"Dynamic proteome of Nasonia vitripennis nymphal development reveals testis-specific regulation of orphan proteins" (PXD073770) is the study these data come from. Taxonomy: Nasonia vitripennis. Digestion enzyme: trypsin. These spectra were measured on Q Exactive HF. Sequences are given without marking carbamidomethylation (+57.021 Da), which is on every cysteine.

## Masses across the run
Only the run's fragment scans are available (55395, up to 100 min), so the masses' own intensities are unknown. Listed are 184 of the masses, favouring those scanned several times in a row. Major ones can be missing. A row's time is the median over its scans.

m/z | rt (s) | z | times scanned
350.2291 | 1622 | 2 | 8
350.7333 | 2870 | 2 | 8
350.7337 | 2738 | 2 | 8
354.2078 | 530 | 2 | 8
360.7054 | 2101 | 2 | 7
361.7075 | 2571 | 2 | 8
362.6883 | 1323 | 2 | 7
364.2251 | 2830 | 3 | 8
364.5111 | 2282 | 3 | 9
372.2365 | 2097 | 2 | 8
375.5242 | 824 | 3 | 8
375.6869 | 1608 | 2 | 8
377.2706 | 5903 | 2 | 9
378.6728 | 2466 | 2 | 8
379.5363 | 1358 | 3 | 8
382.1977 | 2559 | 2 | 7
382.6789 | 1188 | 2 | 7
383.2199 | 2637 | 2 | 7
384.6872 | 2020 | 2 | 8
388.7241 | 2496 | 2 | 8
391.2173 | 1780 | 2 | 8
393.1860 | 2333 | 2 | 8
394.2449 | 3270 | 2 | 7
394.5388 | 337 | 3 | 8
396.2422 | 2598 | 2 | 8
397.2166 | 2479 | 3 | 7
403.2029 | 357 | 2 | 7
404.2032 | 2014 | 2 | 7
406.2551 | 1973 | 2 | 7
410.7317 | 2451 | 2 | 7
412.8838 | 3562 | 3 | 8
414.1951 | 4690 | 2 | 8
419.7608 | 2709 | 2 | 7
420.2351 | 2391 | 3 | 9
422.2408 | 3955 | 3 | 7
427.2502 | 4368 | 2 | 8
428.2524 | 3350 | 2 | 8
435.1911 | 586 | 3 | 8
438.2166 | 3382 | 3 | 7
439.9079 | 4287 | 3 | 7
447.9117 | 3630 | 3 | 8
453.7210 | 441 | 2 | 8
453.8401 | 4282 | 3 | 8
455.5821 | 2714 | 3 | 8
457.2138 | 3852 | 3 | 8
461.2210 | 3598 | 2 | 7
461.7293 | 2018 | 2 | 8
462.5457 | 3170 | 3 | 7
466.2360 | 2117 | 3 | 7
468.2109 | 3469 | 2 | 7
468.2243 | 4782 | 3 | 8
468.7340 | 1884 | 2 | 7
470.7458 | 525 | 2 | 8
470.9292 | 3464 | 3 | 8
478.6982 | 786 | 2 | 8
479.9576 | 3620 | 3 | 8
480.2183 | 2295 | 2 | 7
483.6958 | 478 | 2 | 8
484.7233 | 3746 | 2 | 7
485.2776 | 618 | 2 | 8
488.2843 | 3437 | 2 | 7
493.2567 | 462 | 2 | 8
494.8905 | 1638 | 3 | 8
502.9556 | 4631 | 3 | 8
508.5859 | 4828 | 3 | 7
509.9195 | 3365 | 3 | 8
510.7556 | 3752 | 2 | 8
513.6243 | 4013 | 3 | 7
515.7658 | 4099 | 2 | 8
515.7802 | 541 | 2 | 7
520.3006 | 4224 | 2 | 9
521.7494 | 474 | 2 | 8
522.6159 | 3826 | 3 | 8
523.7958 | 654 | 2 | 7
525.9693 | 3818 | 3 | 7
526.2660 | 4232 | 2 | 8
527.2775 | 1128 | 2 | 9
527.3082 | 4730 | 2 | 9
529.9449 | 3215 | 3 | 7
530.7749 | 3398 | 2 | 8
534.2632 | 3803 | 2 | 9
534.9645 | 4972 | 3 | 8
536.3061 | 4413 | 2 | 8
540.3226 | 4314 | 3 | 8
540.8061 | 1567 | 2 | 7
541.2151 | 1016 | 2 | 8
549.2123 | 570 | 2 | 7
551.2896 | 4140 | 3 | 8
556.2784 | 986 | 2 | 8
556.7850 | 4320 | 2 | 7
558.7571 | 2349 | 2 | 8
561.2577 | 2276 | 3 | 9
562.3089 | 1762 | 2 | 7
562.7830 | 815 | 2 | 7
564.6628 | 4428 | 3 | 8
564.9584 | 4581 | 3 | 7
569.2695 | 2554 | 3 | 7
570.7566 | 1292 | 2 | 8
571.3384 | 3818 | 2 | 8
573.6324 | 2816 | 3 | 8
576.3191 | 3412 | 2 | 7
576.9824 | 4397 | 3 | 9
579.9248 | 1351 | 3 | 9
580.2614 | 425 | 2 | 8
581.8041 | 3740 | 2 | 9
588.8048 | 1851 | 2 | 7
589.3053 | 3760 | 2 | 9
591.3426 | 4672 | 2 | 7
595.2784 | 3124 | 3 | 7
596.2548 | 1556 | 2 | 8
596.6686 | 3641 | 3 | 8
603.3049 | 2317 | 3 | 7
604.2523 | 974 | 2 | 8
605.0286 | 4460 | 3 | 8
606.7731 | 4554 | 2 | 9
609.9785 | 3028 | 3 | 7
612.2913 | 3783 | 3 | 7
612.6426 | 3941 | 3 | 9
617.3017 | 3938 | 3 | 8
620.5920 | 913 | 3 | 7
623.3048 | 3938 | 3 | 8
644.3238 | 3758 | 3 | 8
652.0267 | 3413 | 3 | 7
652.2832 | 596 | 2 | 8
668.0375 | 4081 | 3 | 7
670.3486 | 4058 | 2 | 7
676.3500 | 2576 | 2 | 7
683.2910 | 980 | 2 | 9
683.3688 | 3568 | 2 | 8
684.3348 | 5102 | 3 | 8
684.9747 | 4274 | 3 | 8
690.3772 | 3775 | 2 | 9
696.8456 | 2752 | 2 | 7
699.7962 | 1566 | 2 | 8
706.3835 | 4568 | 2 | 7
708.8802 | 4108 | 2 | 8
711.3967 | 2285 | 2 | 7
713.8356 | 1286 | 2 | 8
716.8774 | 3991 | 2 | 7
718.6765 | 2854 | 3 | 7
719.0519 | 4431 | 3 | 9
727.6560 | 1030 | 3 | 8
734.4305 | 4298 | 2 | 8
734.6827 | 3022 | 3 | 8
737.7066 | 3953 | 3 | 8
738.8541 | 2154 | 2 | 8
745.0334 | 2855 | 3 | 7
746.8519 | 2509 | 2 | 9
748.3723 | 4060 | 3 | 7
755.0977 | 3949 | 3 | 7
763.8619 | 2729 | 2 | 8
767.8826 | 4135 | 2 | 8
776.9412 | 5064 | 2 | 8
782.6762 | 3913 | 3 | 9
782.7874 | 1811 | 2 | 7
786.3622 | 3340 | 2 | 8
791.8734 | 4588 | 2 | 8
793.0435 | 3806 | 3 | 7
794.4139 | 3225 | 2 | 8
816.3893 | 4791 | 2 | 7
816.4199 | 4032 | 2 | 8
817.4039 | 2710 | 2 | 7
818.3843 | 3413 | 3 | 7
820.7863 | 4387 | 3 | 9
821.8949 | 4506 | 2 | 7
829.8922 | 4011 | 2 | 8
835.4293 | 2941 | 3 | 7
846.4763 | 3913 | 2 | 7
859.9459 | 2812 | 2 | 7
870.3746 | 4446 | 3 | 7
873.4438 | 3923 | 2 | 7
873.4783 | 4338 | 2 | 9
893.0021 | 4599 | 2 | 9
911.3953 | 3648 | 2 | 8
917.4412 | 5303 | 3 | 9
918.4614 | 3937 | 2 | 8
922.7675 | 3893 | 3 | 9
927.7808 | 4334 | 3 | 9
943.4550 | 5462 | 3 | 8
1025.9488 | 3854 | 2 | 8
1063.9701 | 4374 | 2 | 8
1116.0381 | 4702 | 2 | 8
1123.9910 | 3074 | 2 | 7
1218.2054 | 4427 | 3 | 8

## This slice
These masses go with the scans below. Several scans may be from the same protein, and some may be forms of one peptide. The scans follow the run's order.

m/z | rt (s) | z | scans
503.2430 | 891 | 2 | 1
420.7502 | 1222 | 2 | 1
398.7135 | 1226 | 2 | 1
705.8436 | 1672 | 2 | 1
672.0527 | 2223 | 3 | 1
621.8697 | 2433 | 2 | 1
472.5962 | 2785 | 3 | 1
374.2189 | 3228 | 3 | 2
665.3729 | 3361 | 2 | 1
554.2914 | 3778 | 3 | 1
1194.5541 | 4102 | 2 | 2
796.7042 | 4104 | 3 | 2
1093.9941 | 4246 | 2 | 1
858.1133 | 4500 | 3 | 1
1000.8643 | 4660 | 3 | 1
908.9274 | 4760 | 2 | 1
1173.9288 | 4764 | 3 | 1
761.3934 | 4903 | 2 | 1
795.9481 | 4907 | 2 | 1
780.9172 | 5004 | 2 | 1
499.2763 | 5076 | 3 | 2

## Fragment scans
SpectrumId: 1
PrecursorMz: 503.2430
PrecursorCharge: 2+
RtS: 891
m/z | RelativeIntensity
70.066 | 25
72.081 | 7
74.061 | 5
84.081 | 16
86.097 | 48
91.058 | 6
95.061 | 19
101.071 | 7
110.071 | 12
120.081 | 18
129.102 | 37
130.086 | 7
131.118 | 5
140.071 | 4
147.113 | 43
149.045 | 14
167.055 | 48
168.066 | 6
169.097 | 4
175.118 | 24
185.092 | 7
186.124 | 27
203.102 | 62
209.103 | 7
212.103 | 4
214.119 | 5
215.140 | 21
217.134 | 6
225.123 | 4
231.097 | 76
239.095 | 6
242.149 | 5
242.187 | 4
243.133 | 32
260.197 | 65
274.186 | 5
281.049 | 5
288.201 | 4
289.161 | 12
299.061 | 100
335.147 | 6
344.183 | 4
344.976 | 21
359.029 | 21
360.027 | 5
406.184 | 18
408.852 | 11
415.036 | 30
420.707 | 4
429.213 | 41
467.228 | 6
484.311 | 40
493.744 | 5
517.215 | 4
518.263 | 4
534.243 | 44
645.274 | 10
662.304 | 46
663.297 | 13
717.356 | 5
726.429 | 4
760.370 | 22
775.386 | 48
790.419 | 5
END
What it could be:
#1 TELQQACR (prob. 99%)
Protein: Mitochondrial proton/calcium exchanger protein (A0A7M7PVU2)
Fragment annotation:
- a1, 74.061
- Imm-L/I, 86.097
- Imm-Q, 101.071
- y1, 175.118
- a2, 203.102
- b2, 231.097
- y2, 335.147
- b3, 344.183
- y3, 406.184
- y4-NH3, 517.215
- y4, 534.243
- y5-NH3, 645.274
- y5, 662.304
- y6, 775.386

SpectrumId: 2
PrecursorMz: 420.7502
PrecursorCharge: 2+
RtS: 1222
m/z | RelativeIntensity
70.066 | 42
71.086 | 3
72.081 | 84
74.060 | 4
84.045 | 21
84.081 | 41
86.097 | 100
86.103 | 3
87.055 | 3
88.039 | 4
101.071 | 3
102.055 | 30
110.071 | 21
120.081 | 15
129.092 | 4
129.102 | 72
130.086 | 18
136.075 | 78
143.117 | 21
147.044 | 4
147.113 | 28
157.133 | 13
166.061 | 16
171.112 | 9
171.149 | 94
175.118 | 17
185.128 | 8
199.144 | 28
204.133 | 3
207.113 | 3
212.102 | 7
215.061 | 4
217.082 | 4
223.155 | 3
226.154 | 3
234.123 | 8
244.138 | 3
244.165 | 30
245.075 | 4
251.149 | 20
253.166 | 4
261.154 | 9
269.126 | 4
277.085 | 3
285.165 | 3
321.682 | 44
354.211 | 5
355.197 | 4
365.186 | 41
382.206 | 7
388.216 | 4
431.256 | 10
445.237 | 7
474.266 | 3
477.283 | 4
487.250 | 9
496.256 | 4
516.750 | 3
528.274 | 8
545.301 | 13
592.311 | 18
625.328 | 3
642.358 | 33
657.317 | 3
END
What it could be:
#1 VVPNGLNK (prob. 98%)
Protein: Enoyl-[acyl-carrier-protein] reductase, mitochondrial (100119843, A0A7M7LLY5)
Fragment annotation:
- Imm-P, 70.066
- Imm-V, 72.081
- Imm-K-NH3, 84.081
- Imm-L/I, 86.097
- Imm-N, 87.055
- y1-H2O, 129.102
- y1-NH3, 130.086
- internal-GL-CO, 143.117
- y1, 147.113
- internal-GL, 171.112
- a2, 171.149
- b2, 199.144
- internal-PN, 212.102
- y2, 261.154
- internal-PNG, 269.126
- y6++, 321.682
- internal-PNGL, 382.206
- y4, 431.256
- y5-NH3, 528.274
- y5, 545.301
- y6-NH3, 625.328
- y6, 642.358

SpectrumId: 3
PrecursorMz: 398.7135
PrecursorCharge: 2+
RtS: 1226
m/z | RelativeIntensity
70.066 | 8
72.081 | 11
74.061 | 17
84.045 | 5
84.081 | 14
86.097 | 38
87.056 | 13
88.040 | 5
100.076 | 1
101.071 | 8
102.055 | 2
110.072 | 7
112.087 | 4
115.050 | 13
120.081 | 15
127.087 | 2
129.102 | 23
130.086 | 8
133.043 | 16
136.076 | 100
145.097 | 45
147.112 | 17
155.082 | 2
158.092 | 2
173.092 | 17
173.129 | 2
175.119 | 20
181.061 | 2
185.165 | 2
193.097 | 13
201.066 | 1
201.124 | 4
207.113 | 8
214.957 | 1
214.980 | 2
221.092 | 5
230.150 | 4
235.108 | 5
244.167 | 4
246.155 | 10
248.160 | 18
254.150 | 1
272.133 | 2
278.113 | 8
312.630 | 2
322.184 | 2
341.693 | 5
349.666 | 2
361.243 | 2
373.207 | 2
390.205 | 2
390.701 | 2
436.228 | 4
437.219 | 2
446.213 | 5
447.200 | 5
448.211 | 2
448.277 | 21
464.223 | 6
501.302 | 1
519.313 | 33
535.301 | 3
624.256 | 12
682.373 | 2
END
What it could be:
#1 GGYASITK (prob. 99%)
Protein: Salivary secreted peptide (103317398, A0A7M7HEK5)
Fragment annotation:
- Imm-T, 74.061
- Imm-K-NH3, 84.081
- Imm-L/I, 86.097
- a2, 87.056
- b2, 115.050
- y1-H2O, 129.102
- y1-NH3, 130.086
- Imm-Y, 136.076
- y1, 147.112
- internal-SI-CO, 173.129
- internal-GY-CO, 193.097
- internal-SI, 201.124
- internal-YA-CO, 207.113
- internal-GY, 221.092
- y2-H2O, 230.150
- internal-YA, 235.108
- y2, 248.160
- b3, 278.113
- y6++, 341.693
- y3, 361.243
- internal-ASIT, 373.207
- y4, 448.277
- y5-H2O, 501.302
- y5, 519.313
- y6, 682.373

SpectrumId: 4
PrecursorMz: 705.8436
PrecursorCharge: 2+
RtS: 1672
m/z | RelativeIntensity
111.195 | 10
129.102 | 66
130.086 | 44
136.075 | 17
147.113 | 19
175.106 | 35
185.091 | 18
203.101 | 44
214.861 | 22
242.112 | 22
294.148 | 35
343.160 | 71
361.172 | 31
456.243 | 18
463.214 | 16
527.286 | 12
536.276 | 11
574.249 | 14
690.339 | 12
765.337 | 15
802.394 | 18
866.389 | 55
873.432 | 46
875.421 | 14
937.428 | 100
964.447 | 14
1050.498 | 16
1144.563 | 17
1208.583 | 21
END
What it could be:
#1 TTGTIATNDEIM(+15.99)K (prob. 99%)
Protein: Mitochondrial proton/calcium exchanger protein (A0A7M7PVU2)
Fragment annotation:
- y1-H2O, 129.102
- y1-NH3, 130.086
- y1, 147.113
- a2, 175.106
- b2-H2O, 185.091
- b2, 203.101
- b3-H2O, 242.112
- y2, 294.148
- b4-H2O, 343.160
- b4, 361.172
- b5-H2O, 456.243
- b6-H2O, 527.286
- y4, 536.276
- y6, 765.337
- y7-CH4SO, 802.394
- y7, 866.389
- y8-CH4SO, 873.432
- b9, 875.421
- y8, 937.428
- y9, 1050.498
- y11, 1208.583

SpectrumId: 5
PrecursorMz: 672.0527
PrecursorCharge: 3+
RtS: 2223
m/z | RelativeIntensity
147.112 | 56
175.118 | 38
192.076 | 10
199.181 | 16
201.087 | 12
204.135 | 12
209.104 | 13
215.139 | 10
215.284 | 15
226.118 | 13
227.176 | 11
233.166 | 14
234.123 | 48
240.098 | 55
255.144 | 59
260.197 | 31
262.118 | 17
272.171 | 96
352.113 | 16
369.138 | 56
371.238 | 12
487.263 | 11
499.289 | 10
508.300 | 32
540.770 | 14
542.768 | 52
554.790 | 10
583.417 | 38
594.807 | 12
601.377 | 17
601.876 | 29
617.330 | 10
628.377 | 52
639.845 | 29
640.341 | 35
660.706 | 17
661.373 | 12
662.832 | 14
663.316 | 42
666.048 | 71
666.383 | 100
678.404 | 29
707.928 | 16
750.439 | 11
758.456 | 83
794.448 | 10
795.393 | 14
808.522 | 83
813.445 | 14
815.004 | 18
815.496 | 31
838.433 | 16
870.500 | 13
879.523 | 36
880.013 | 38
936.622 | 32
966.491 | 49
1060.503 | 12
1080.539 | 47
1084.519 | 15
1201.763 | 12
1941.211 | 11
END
What it could be:
#1 QQELTNVHQKPQPLLLK (prob. 99%)
Protein: Mitochondrial proton/calcium exchanger protein (A0A7M7PVU2)
Fragment annotation:
- y1, 147.112
- internal-LL-CO, 199.181
- internal-LT, 215.139
- internal-PQ, 226.118
- internal-LL, 227.176
- b2-NH3, 240.098
- y2, 260.197
- b3-NH3, 369.138
- y5, 583.417
- b10-H2O++, 594.807
- y10++, 601.377
- precursor-H2O+++, 666.048
- precursor-NH3+++, 666.383
- y12++, 707.928
- y13++, 758.456
- b7-H2O, 795.393
- y7, 808.522
- y14++, 815.004
- y15-H2O++, 870.500
- y15++, 879.523
- y8, 936.622
- b9-H2O, 1060.503
- y10, 1201.763
Probably mixed in: NFNGACGIHVPR, charge 2, m/z 671.33; its peaks: y1 175.118, b2 262.118, y2 272.171, y3 371.238, y4 508.300, y6 678.404, y7 838.433, y9 966.491, y10 1080.539

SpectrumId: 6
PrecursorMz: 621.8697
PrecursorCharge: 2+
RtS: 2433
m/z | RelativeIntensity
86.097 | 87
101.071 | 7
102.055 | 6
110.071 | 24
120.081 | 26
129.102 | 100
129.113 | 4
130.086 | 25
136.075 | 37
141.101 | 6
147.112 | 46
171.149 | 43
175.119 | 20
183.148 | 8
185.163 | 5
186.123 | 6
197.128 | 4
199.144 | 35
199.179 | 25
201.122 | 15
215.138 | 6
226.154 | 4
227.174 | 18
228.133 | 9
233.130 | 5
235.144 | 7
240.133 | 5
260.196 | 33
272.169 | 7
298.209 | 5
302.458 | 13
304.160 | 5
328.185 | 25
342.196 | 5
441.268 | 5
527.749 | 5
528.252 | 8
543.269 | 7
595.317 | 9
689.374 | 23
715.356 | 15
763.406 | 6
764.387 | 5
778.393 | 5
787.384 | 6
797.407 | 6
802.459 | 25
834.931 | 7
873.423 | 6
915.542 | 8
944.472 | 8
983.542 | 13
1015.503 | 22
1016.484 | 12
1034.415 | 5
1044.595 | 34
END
What it could be:
#1 VVELIGKEDIK (prob. 99%)
Protein: Mitochondrial proton/calcium exchanger protein (A0A7M7PVU2)
Fragment annotation:
- Imm-L/I, 86.097
- Imm-E, 102.055
- y1-H2O, 129.102
- y1-NH3, 130.086
- y1, 147.112
- a2, 171.149
- internal-GK, 186.123
- b2, 199.144
- y2, 260.196
- b3, 328.185
- b4, 441.268
- y6, 689.374
- y7, 802.459
- y8, 915.542
- b9, 983.542
- y9, 1044.595
Probably mixed in: ILAAGTPQDDLK, charge 2, m/z 621.34; its peaks: b2 227.174, b3 298.209, y6 715.356, y8 873.423, y10 1015.503

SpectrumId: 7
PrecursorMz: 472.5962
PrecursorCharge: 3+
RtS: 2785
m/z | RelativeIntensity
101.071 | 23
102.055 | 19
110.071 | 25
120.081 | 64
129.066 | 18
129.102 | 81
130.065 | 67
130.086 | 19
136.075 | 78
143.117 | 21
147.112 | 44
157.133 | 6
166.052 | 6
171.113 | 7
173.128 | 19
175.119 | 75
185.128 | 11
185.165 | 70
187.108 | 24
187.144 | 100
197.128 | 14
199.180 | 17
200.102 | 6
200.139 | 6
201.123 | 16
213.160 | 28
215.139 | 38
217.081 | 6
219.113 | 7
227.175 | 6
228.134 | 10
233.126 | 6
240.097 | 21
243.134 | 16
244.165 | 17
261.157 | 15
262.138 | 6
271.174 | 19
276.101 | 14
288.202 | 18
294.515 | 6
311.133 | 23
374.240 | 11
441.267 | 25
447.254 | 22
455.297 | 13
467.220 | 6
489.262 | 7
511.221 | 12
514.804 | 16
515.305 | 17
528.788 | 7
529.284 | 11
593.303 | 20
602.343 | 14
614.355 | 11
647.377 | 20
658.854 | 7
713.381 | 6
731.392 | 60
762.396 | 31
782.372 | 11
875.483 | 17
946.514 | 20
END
What it could be:
#1 VLEQALDSIGKDK (prob. 99%)
Protein: Mitochondrial proton/calcium exchanger protein (A0A7M7PVU2)
Fragment annotation:
- Imm-Q, 101.071
- Imm-E, 102.055
- y1-H2O, 129.102
- y1-NH3, 130.086
- y1, 147.112
- a2, 185.165
- y3-NH3++, 187.108
- b2, 213.160
- y2, 262.138
- y4, 447.254
- y10-H2O++, 528.788
- y10-NH3++, 529.284
- y11-H2O++, 593.303
- y6, 647.377
- y12++, 658.854
- y7, 762.396
- y8, 875.483
- y9, 946.514

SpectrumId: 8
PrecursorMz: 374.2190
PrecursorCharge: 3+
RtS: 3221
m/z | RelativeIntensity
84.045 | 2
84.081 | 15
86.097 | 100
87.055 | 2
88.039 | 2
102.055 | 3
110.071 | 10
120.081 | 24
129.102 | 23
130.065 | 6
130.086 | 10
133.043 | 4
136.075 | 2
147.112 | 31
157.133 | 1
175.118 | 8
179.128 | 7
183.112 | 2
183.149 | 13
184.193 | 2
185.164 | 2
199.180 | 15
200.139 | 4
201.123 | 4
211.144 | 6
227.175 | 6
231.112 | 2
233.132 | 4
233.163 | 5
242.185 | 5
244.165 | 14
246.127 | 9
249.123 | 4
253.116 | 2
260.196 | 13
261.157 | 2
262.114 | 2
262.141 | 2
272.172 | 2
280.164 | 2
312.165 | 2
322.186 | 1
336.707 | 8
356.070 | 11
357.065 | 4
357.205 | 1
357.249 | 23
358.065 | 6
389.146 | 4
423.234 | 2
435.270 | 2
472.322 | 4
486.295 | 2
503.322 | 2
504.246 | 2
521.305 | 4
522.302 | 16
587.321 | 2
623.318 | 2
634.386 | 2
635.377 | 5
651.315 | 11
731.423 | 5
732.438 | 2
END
What it could be:
#1 M(+15.99)LKDFIPLK (prob. 99%)
Protein: Enoyl-[acyl-carrier-protein] reductase, mitochondrial (100119843, A0A7M7LLY5)
Fragment annotation:
- Imm-K-NH3, 84.081
- Imm-L/I, 86.097
- Imm-D, 88.039
- Imm-F, 120.081
- y1-H2O, 129.102
- y1-NH3, 130.086
- y1, 147.112
- y3++, 179.128
- internal-IP-CO, 183.149
- internal-IP, 211.144
- a2, 233.132
- internal-FI-CO, 233.163
- y2-H2O, 242.185
- y2, 260.196
- internal-FI, 261.157
- y3, 357.249
- b4, 504.246
- b5-CH4SO, 587.321
- a5, 623.318
- b5, 651.315

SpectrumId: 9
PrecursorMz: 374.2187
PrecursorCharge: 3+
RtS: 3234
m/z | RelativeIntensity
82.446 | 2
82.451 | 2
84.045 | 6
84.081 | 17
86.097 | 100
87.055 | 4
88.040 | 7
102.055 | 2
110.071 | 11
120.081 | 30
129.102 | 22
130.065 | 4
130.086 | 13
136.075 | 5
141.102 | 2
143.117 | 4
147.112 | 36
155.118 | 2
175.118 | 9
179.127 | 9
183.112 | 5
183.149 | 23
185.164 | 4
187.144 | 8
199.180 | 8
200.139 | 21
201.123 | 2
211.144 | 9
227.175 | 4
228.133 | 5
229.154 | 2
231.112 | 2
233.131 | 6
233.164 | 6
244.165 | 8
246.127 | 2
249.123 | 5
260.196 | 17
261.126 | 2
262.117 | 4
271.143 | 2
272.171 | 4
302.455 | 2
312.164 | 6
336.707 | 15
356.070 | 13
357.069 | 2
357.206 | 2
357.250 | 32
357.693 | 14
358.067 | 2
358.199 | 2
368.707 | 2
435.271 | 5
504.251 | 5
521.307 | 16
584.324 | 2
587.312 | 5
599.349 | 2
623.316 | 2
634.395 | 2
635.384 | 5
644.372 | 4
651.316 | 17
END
The same precursor as scan 8 and at about the same time. Shared peaks include scan 8's b4, b5, y1, y2, y3 and y3++.
What it could be:
#1 M(+15.99)LKDFIPLK (prob. 99%)
Protein: Enoyl-[acyl-carrier-protein] reductase, mitochondrial (100119843, A0A7M7LLY5)
Fragment annotation:
- Imm-K-NH3, 84.081
- Imm-L/I, 86.097
- Imm-D, 88.040
- Imm-F, 120.081
- y1-H2O, 129.102
- y1-NH3, 130.086
- y1, 147.112
- y3++, 179.127
- internal-IP-CO, 183.149
- internal-IP, 211.144
- a2, 233.131
- y2, 260.196
- b2, 261.126
- y3, 357.250
- b4, 504.251
- a5, 623.316
- b5, 651.316

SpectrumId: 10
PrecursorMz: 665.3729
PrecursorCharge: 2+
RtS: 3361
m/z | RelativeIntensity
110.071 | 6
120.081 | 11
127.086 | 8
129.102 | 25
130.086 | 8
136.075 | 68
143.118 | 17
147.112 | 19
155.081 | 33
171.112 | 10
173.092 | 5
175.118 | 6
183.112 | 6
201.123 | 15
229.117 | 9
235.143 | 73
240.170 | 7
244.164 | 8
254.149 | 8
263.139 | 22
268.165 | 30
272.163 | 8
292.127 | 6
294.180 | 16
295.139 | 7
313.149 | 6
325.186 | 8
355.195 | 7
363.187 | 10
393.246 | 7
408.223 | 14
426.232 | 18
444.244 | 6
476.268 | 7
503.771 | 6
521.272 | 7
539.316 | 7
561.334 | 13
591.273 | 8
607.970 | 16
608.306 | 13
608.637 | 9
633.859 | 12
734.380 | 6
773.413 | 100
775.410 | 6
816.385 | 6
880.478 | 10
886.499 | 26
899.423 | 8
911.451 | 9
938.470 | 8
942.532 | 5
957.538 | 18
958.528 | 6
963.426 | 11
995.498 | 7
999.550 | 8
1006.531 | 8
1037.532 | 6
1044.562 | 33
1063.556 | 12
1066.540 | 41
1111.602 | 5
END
What it could be:
#1 ATISALPDSVVTR (prob. 99%)
Protein: Mitochondrial proton/calcium exchanger protein (A0A7M7PVU2)
Fragment annotation:
- b2-H2O, 155.081
- b2, 173.092
- y1, 175.118
- b3-H2O, 268.165
- b4-H2O, 355.195
- b5-H2O, 426.232
- b5, 444.244
- b6-H2O, 539.316
- y5, 561.334
- y7, 773.413
- y8, 886.499
- y9, 957.538
- y10, 1044.562

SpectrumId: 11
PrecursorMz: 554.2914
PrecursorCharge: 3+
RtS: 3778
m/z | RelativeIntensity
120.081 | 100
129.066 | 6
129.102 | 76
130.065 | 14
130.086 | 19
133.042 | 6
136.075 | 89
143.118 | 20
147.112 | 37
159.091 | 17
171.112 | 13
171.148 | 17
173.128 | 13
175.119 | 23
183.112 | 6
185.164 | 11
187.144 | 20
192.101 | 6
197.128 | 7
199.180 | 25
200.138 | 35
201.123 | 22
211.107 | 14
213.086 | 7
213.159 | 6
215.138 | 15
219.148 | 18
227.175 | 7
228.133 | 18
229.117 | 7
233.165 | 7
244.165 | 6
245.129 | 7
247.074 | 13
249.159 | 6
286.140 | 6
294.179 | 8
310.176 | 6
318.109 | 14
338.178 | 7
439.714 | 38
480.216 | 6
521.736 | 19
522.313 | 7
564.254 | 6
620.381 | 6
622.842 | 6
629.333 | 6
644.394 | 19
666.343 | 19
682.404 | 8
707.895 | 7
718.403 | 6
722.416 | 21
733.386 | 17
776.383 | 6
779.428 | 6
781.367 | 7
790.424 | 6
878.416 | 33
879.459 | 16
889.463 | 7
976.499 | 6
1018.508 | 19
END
What it could be:
#1 MDAVLIELEQSEKR (prob. 90%)
Protein: Mitochondrial proton/calcium exchanger protein (A0A7M7PVU2)
Fragment annotation:
- y1, 175.119
- b2, 247.074
- b3, 318.109
- y10++, 622.842
- y5-H2O, 629.333
- y12++, 707.895
- y6, 776.383
- y7, 889.463
- y8, 1018.508

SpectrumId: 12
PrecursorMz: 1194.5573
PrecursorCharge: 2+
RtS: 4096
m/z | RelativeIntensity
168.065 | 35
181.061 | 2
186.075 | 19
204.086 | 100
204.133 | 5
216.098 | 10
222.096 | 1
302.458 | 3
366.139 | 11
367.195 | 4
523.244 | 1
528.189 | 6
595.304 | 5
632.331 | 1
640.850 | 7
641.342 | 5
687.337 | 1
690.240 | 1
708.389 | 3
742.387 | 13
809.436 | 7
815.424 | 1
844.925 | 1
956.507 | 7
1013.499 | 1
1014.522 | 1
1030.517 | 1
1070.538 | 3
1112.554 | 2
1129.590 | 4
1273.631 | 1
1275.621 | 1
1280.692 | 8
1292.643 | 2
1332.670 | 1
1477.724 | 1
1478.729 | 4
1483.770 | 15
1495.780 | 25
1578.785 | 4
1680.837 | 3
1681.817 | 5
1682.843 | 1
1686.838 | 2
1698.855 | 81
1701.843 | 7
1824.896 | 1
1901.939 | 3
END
What it could be:
#1 SQPLN(+892.32)FTIEVYGK (prob. 90%)
Protein: Salivary secreted peptide (103317398, A0A7M7HEK5)
Fragment annotation:
- HexNAc-2H2O, 168.065
- HexNAc-H2O, 186.075
- HexNAc, 204.086
- y2, 204.133
- b2, 216.098
- HexHexNAc, 366.139
- y3, 367.195
- b5-NH3, 523.244
- Hex2HexNAc, 528.189
- y5, 595.304
- y11-NH3++, 632.331
- y11++, 640.850
- b6, 687.337
- y6, 708.389
- y7, 809.436
- y8, 956.507
- b9-NH3, 1013.499
- b9, 1030.517
- y9, 1070.538
- b10-NH3, 1112.554
- b10, 1129.590
- b11-NH3, 1275.621
- y11, 1280.692
- b11, 1292.643
- Y0, 1495.780
- Y1, 1698.855
- Y2, 1901.939

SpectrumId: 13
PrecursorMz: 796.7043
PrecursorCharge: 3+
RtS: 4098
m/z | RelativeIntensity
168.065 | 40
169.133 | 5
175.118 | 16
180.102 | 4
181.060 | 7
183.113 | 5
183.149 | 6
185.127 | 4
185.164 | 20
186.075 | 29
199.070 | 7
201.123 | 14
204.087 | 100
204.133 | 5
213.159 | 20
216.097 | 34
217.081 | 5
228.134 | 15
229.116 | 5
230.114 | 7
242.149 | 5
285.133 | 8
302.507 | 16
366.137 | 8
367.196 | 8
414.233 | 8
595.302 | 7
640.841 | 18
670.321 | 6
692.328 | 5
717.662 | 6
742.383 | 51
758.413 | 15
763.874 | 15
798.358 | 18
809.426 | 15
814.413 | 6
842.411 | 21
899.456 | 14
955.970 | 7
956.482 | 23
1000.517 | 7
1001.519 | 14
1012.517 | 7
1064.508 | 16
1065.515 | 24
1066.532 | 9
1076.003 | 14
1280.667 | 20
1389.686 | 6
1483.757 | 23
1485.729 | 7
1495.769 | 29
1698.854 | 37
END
What it could be:
#1 SQPLN(+892.32)FTIEVYGK (prob. 90%)
Protein: Salivary secreted peptide (103317398, A0A7M7HEK5)
Fragment annotation:
- HexNAc-2H2O, 168.065
- HexNAc-H2O, 186.075
- b2-NH3, 199.070
- internal-EV-CO, 201.123
- HexNAc, 204.087
- y2, 204.133
- b2, 216.097
- internal-LN, 228.134
- internal-EV, 229.116
- HexHexNAc, 366.137
- y3, 367.196
- y5, 595.302
- y11++, 640.841
- b6-NH3, 670.321
- y7, 809.426
- b9-H2O, 1012.517
- y11, 1280.667
- Y0, 1495.769
- Y1, 1698.854

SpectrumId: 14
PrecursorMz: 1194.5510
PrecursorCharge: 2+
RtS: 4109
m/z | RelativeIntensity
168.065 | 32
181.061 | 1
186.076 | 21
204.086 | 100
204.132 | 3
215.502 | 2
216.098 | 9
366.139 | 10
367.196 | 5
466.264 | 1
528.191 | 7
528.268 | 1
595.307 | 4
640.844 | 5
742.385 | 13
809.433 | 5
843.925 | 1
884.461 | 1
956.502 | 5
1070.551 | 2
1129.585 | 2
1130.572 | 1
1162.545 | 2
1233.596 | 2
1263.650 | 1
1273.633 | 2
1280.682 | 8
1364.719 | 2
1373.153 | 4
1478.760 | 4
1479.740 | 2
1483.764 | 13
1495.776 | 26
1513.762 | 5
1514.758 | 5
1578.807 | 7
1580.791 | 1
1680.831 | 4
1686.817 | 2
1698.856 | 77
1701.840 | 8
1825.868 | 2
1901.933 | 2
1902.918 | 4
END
What it could be:
#1 SQPLN(+892.32)FTIEVYGK (prob. 90%)
Protein: Salivary secreted peptide (103317398, A0A7M7HEK5)
Fragment annotation:
- HexNAc-2H2O, 168.065
- HexNAc-H2O, 186.076
- HexNAc, 204.086
- y2, 204.132
- b2, 216.098
- HexHexNAc, 366.139
- y3, 367.196
- y4, 466.264
- Hex2HexNAc, 528.191
- y5, 595.307
- y11++, 640.844
- y7, 809.433
- y8, 956.502
- y9, 1070.551
- b10, 1129.585
- y11-NH3, 1263.650
- y11, 1280.682
- Y0, 1495.776
- Y1, 1698.856
- Y2, 1901.933

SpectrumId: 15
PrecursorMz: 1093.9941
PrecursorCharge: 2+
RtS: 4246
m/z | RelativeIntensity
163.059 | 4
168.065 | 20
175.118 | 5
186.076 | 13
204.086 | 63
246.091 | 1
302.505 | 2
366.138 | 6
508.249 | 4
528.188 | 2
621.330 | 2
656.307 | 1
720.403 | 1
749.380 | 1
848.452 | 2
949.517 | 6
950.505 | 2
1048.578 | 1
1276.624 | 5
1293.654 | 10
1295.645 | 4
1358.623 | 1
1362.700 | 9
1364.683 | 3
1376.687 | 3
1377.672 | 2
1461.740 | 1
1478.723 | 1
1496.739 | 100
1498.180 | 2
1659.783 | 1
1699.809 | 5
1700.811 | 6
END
What it could be:
#1 MN(+892.32)VTQVLAFDR selected as M+1 (prob. 90%)
Protein: Salivary secreted peptide (103317398, A0A7M7HEK5)
Fragment annotation:
- HexNAc-2H2O, 168.065
- y1, 175.118
- HexNAc-H2O, 186.076
- HexNAc, 204.086
- b2, 246.091
- HexHexNAc, 366.138
- y4, 508.249
- Hex2HexNAc, 528.188
- y5, 621.330
- b6-NH3, 656.307
- y6, 720.403
- y7, 848.452
- y8, 949.517
- y9, 1048.578
- Y0, 1293.654
- Y1, 1496.739
- Y2, 1699.809
- Y2 isotope, 1700.811

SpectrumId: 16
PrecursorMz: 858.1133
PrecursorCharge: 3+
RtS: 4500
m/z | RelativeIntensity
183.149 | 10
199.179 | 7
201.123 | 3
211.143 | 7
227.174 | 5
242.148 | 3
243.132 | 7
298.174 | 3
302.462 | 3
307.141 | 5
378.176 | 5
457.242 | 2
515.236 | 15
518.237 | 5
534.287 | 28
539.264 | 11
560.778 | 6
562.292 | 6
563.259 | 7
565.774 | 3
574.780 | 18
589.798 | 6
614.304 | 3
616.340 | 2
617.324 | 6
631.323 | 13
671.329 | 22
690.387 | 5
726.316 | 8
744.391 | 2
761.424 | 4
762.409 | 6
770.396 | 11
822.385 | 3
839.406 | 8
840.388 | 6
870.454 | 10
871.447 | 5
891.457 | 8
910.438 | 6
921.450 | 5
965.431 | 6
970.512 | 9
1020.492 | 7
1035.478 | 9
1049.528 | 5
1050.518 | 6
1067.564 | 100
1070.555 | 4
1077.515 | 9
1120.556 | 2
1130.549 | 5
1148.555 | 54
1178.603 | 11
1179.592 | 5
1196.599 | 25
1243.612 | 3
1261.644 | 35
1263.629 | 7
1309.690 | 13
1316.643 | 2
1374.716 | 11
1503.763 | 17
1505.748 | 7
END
What it could be: unassigned

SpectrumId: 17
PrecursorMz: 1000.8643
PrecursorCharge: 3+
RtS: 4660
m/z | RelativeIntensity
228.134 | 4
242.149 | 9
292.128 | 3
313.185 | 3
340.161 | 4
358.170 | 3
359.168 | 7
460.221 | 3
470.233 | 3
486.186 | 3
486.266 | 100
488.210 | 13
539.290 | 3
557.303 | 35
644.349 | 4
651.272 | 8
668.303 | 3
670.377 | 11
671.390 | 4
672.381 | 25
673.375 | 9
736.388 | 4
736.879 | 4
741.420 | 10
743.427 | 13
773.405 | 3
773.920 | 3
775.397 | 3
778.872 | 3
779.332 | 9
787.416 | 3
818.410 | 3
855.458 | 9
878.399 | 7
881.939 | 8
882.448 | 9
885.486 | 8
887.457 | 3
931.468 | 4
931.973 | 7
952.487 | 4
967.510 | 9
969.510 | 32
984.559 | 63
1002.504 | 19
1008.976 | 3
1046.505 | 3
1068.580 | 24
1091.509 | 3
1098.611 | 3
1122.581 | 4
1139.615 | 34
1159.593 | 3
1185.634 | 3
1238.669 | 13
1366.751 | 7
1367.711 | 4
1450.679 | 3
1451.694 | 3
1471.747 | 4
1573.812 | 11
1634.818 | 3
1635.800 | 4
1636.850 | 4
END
What it could be:
#1 LQAPPHQLVPFNEYQVAVNNALAPGGQK (prob. 99%)
Protein: Enoyl-[acyl-carrier-protein] reductase, mitochondrial (100119843, A0A7M7LLY5)
Fragment annotation:
- internal-QV, 228.134
- b2, 242.149
- internal-YQ, 292.128
- b3, 313.185
- internal-PGGQ, 340.161
- internal-PFN, 359.168
- y5, 486.266
- internal-PFNE, 488.210
- y6, 557.303
- b6, 644.349
- internal-PFNEY, 651.272
- y7, 670.377
- internal-PPHQLV, 672.381
- b13++, 736.388
- y8, 741.420
- internal-PFNEYQ, 779.332
- y9, 855.458
- b15++, 881.939
- b15++ isotope, 882.448
- b8, 885.486
- b16++, 931.468
- b16++ isotope, 931.973
- y10-NH3, 952.487
- y10, 969.510
- b9, 984.559
- y11, 1068.580
- y12-NH3, 1122.581
- y12, 1139.615
- y13, 1238.669
- y14, 1366.751
- b13, 1471.747
- b14, 1634.818

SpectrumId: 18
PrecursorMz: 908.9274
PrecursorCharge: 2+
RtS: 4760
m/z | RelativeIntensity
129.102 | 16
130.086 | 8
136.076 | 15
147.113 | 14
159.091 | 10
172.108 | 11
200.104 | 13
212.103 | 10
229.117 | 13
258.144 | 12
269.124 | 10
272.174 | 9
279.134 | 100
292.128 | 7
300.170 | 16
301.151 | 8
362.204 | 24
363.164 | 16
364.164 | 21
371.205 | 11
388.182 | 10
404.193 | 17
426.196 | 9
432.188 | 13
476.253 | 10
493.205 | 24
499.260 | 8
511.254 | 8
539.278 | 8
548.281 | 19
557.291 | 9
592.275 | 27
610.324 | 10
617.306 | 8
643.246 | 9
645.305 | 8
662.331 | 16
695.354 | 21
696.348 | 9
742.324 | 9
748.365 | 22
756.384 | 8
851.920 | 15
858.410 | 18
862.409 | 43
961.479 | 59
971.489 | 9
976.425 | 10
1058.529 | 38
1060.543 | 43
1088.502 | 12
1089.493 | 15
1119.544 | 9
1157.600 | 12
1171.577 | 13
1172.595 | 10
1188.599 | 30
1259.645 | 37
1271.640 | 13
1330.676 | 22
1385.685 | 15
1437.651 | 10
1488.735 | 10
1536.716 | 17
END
What it could be:
#1 GGPGYNNVSLYFWSQK (prob. 90%)
Protein: Salivary secreted peptide (103317398, A0A7M7HEK5)
Fragment annotation:
- y1-H2O, 129.102
- y1-NH3, 130.086
- Imm-Y, 136.076
- y1, 147.113
- Imm-W, 159.091
- b3, 212.103
- y2-NH3, 258.144
- b4, 269.124
- internal-NVS, 301.151
- y3, 362.204
- a5, 404.193
- b5, 432.188
- internal-SLYF, 511.254
- y4, 548.281
- b7-NH3, 643.246
- y5, 695.354
- y14++, 851.920
- y6, 858.410
- y7, 971.489
- y8, 1058.529
- y9, 1157.600
- y10, 1271.640
- y11, 1385.685
- b13-H2O, 1437.651

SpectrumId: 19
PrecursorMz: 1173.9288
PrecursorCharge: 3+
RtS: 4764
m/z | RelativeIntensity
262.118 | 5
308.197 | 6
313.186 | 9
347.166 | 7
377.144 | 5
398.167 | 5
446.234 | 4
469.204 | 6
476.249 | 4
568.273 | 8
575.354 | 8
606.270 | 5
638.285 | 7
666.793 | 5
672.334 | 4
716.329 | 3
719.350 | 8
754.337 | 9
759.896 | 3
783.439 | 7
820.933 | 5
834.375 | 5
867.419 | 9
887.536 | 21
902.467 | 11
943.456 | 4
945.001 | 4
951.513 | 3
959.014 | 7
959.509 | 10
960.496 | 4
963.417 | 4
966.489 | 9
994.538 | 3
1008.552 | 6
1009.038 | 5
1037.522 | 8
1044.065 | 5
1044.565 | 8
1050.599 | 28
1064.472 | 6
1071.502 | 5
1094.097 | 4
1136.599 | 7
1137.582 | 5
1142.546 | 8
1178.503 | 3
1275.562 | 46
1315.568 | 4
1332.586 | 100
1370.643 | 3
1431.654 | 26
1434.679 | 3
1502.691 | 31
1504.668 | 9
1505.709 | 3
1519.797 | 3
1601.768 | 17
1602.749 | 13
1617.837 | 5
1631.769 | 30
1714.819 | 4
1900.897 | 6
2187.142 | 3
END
What it could be:
#1 YPSKPPLPAVPGNEAVGEIVAVGPNTEDLCVGDR selected as M+2 (prob. 99%)
Protein: Enoyl-[acyl-carrier-protein] reductase, mitochondrial (100119843, A0A7M7LLY5)
Fragment annotation:
- internal-PPL, 308.197
- internal-PSK, 313.186
- y3, 347.166
- internal-PGNE, 398.167
- y4, 446.234
- internal-PGNEA, 469.204
- b4, 476.249
- internal-PGNEAV, 568.273
- internal-PPLPAV, 575.354
- y5, 606.270
- y11++, 638.285
- y12++, 666.793
- y13++, 716.329
- y6, 719.350
- b15++, 759.896
- b7, 783.439
- y7, 834.375
- b18++, 902.467
- b19++, 959.014
- b19++ isotope, 959.509
- y8, 963.417
- b20++, 1008.552
- b21++, 1044.065
- b21++ isotope, 1044.565
- b10, 1050.599
- y9, 1064.472
- y10, 1178.503
- y11, 1275.562
- y12-NH3, 1315.568
- y12, 1332.586
- y13, 1431.654
- y14, 1502.691
- y15, 1601.768
- b16, 1617.837
- y16, 1714.819
- y18, 1900.897

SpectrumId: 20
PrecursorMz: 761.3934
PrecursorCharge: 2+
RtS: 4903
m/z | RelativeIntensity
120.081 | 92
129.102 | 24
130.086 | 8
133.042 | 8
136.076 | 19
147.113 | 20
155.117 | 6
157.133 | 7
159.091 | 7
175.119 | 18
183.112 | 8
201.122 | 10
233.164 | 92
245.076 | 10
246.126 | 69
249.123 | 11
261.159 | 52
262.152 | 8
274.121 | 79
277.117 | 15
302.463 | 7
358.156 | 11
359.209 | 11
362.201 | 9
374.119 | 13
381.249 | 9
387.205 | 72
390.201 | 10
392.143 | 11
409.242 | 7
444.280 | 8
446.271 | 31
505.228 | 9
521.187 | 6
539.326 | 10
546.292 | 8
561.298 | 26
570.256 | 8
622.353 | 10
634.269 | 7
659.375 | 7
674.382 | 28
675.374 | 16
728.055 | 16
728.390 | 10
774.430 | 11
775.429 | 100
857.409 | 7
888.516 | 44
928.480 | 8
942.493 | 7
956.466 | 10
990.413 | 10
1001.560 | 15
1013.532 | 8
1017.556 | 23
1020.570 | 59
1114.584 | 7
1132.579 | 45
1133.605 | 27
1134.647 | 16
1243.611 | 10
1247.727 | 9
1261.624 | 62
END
What it could be:
#1 LFEDEITLDALSR (prob. 99%)
Protein: Mitochondrial proton/calcium exchanger protein (A0A7M7PVU2)
Fragment annotation:
- Imm-F, 120.081
- y1, 175.119
- internal-LS-H2O, 183.112
- internal-LS, 201.122
- a2, 233.164
- internal-ED, 245.076
- internal-FE-CO, 249.123
- b2, 261.159
- y2, 262.152
- internal-FE, 277.117
- internal-EDE, 374.119
- b3, 390.201
- internal-FED, 392.143
- y4, 446.271
- b4, 505.228
- internal-FEDE, 521.187
- y5, 561.298
- b5, 634.269
- y6, 674.382
- y7, 775.429
- y8, 888.516
- y9, 1017.556
- y10, 1132.579
- y11-H2O, 1243.611
- y11, 1261.624

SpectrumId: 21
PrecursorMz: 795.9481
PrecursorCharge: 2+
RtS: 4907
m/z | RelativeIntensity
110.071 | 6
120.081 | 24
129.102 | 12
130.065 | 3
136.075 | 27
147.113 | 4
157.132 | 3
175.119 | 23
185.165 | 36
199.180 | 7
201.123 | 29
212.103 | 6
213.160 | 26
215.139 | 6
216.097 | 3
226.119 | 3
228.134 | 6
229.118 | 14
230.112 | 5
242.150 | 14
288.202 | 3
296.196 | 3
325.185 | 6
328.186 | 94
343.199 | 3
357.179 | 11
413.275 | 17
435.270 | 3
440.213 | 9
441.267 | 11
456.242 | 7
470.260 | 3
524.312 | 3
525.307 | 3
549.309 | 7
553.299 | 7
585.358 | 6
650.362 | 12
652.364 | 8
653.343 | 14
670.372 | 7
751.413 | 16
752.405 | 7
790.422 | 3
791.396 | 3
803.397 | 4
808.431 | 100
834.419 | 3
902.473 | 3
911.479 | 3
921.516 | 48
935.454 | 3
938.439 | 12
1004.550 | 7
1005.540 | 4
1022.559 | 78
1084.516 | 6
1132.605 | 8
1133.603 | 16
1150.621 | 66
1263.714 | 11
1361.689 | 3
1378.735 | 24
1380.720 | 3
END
What it could be:
#1 VLDIQTLGTTNFLR (prob. 99%)
Protein: Mitochondrial proton/calcium exchanger protein (A0A7M7PVU2)
Fragment annotation:
- Imm-F, 120.081
- y1, 175.119
- a2, 185.165
- internal-LD-CO, 201.123
- internal-QT-H2O, 212.103
- b2, 213.160
- internal-TL, 215.139
- internal-TN, 216.097
- internal-LD, 229.118
- internal-QT, 230.112
- internal-IQ, 242.150
- y2, 288.202
- internal-IQT-H2O, 325.185
- b3, 328.186
- internal-IQT, 343.199
- internal-DIQ, 357.179
- a4, 413.275
- y3, 435.270
- b4, 441.267
- internal-LDIQ, 470.260
- y4, 549.309
- y5, 650.362
- b6-H2O, 652.364
- b6-NH3, 653.343
- b6, 670.372
- y6, 751.413
- y7-H2O, 790.422
- y7-NH3, 791.396
- y7, 808.431
- y8, 921.516
- y9-H2O, 1004.550
- y9-NH3, 1005.540
- y9, 1022.559
- y10-H2O, 1132.605
- y10-NH3, 1133.603
- y10, 1150.621
- y11, 1263.714
- y12-NH3, 1361.689
- y12, 1378.735

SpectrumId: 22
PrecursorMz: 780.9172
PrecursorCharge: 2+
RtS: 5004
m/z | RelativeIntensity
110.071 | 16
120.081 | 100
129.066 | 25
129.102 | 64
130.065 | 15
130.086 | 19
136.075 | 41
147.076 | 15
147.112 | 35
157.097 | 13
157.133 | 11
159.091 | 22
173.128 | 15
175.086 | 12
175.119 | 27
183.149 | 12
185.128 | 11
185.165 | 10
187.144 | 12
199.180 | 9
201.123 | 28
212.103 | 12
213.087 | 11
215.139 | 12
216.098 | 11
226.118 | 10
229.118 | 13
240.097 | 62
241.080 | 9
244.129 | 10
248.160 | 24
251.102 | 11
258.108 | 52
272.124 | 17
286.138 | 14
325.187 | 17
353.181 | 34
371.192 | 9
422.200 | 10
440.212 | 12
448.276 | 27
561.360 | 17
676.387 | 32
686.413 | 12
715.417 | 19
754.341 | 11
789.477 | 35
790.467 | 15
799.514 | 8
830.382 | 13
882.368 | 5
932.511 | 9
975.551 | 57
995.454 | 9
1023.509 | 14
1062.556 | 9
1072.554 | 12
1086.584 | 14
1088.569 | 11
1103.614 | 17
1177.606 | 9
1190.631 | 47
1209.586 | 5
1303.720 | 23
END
What it could be:
#1 EQLSQWLDLSLTK (prob. 99%)
Protein: Mitochondrial proton/calcium exchanger protein (A0A7M7PVU2)
Fragment annotation:
- y1-H2O, 129.102
- y1-NH3, 130.086
- y1, 147.112
- Imm-W, 159.091
- internal-LS-CO, 173.128
- internal-LT-CO, 187.144
- internal-LS, 201.123
- internal-LT, 215.139
- internal-SQ, 216.098
- internal-LD, 229.118
- b2-H2O, 240.097
- b2-NH3, 241.080
- y2, 248.160
- b2, 258.108
- b3-H2O, 353.181
- b3, 371.192
- b4-H2O, 440.212
- y4, 448.276
- y5, 561.360
- y6, 676.387
- y7, 789.477
- y8, 975.551
- y9-NH3, 1086.584
- y9, 1103.614
- y10, 1190.631
- y11, 1303.720

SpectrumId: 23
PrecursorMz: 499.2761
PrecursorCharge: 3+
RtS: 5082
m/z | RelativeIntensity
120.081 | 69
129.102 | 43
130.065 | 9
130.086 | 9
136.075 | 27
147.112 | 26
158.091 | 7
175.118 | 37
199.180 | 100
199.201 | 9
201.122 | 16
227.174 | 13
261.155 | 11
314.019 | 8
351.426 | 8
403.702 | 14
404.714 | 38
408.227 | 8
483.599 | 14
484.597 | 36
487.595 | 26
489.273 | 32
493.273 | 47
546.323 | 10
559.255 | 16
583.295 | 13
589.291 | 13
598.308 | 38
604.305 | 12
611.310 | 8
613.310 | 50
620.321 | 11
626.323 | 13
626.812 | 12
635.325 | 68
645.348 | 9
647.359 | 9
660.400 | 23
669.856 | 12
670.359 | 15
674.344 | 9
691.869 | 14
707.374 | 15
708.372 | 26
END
What it could be: unidentified

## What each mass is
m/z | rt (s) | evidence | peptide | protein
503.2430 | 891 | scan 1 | TELQQACR | Mitochondrial proton/calcium exchanger protein (A0A7M7PVU2)
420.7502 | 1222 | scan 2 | VVPNGLNK | Enoyl-[acyl-carrier-protein] reductase, mitochondrial (A0A7M7LLY5)
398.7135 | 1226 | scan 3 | GGYASITK | Salivary secreted peptide (A0A7M7HEK5)
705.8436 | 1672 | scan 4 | TTGTIATNDEIM(+15.99)K | Mitochondrial proton/calcium exchanger protein (A0A7M7PVU2)
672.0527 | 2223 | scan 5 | QQELTNVHQKPQPLLLK | Mitochondrial proton/calcium exchanger protein (A0A7M7PVU2)
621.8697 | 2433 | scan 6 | VVELIGKEDIK | Mitochondrial proton/calcium exchanger protein (A0A7M7PVU2)
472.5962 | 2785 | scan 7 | VLEQALDSIGKDK | Mitochondrial proton/calcium exchanger protein (A0A7M7PVU2)
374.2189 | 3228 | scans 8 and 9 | M(+15.99)LKDFIPLK | Enoyl-[acyl-carrier-protein] reductase, mitochondrial (A0A7M7LLY5)
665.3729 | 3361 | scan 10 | ATISALPDSVVTR | Mitochondrial proton/calcium exchanger protein (A0A7M7PVU2)
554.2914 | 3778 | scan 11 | MDAVLIELEQSEKR | Mitochondrial proton/calcium exchanger protein (A0A7M7PVU2)
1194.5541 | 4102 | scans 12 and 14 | SQPLN(+892.32)FTIEVYGK | Salivary secreted peptide (A0A7M7HEK5)
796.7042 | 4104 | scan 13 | SQPLN(+892.32)FTIEVYGK | Salivary secreted peptide (A0A7M7HEK5)
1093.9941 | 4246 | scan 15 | MN(+892.32)VTQVLAFDR selected as M+1 | Salivary secreted peptide (A0A7M7HEK5)
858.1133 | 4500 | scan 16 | not assigned | -
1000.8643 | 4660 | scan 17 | LQAPPHQLVPFNEYQVAVNNALAPGGQK | Enoyl-[acyl-carrier-protein] reductase, mitochondrial (A0A7M7LLY5)
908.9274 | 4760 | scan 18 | GGPGYNNVSLYFWSQK | Salivary secreted peptide (A0A7M7HEK5)
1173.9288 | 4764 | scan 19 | YPSKPPLPAVPGNEAVGEIVAVGPNTEDLCVGDR selected as M+2 | Enoyl-[acyl-carrier-protein] reductase, mitochondrial (A0A7M7LLY5)
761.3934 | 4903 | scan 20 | LFEDEITLDALSR | Mitochondrial proton/calcium exchanger protein (A0A7M7PVU2)
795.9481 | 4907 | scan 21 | VLDIQTLGTTNFLR | Mitochondrial proton/calcium exchanger protein (A0A7M7PVU2)
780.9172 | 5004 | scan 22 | EQLSQWLDLSLTK | Mitochondrial proton/calcium exchanger protein (A0A7M7PVU2)
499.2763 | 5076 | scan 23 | not assigned | -

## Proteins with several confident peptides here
- Scans 1, 4, 5, 6, 7, 10, 11, 20, 21 and 22: 10 peptides of Mitochondrial proton/calcium exchanger protein (A0A7M7PVU2). These scans cover residues 261-273, 277-289, 298-311, 339-346, 362-374, 401-413, 453-469, 484-496, 559-572 and 642-652 of its 768 residues.
- Scans 2, 8, 9, 17 and 19: 4 peptides of Enoyl-[acyl-carrier-protein] reductase, mitochondrial (100119843, A0A7M7LLY5). These scans cover residues 83-124, 163-171 and 329-356 of its 368 residues.
- Scans 3, 12, 13, 14, 15 and 18: 4 peptides of Salivary secreted peptide (103317398, A0A7M7HEK5). These scans cover residues 64-74 and 80-116 of its 119 residues.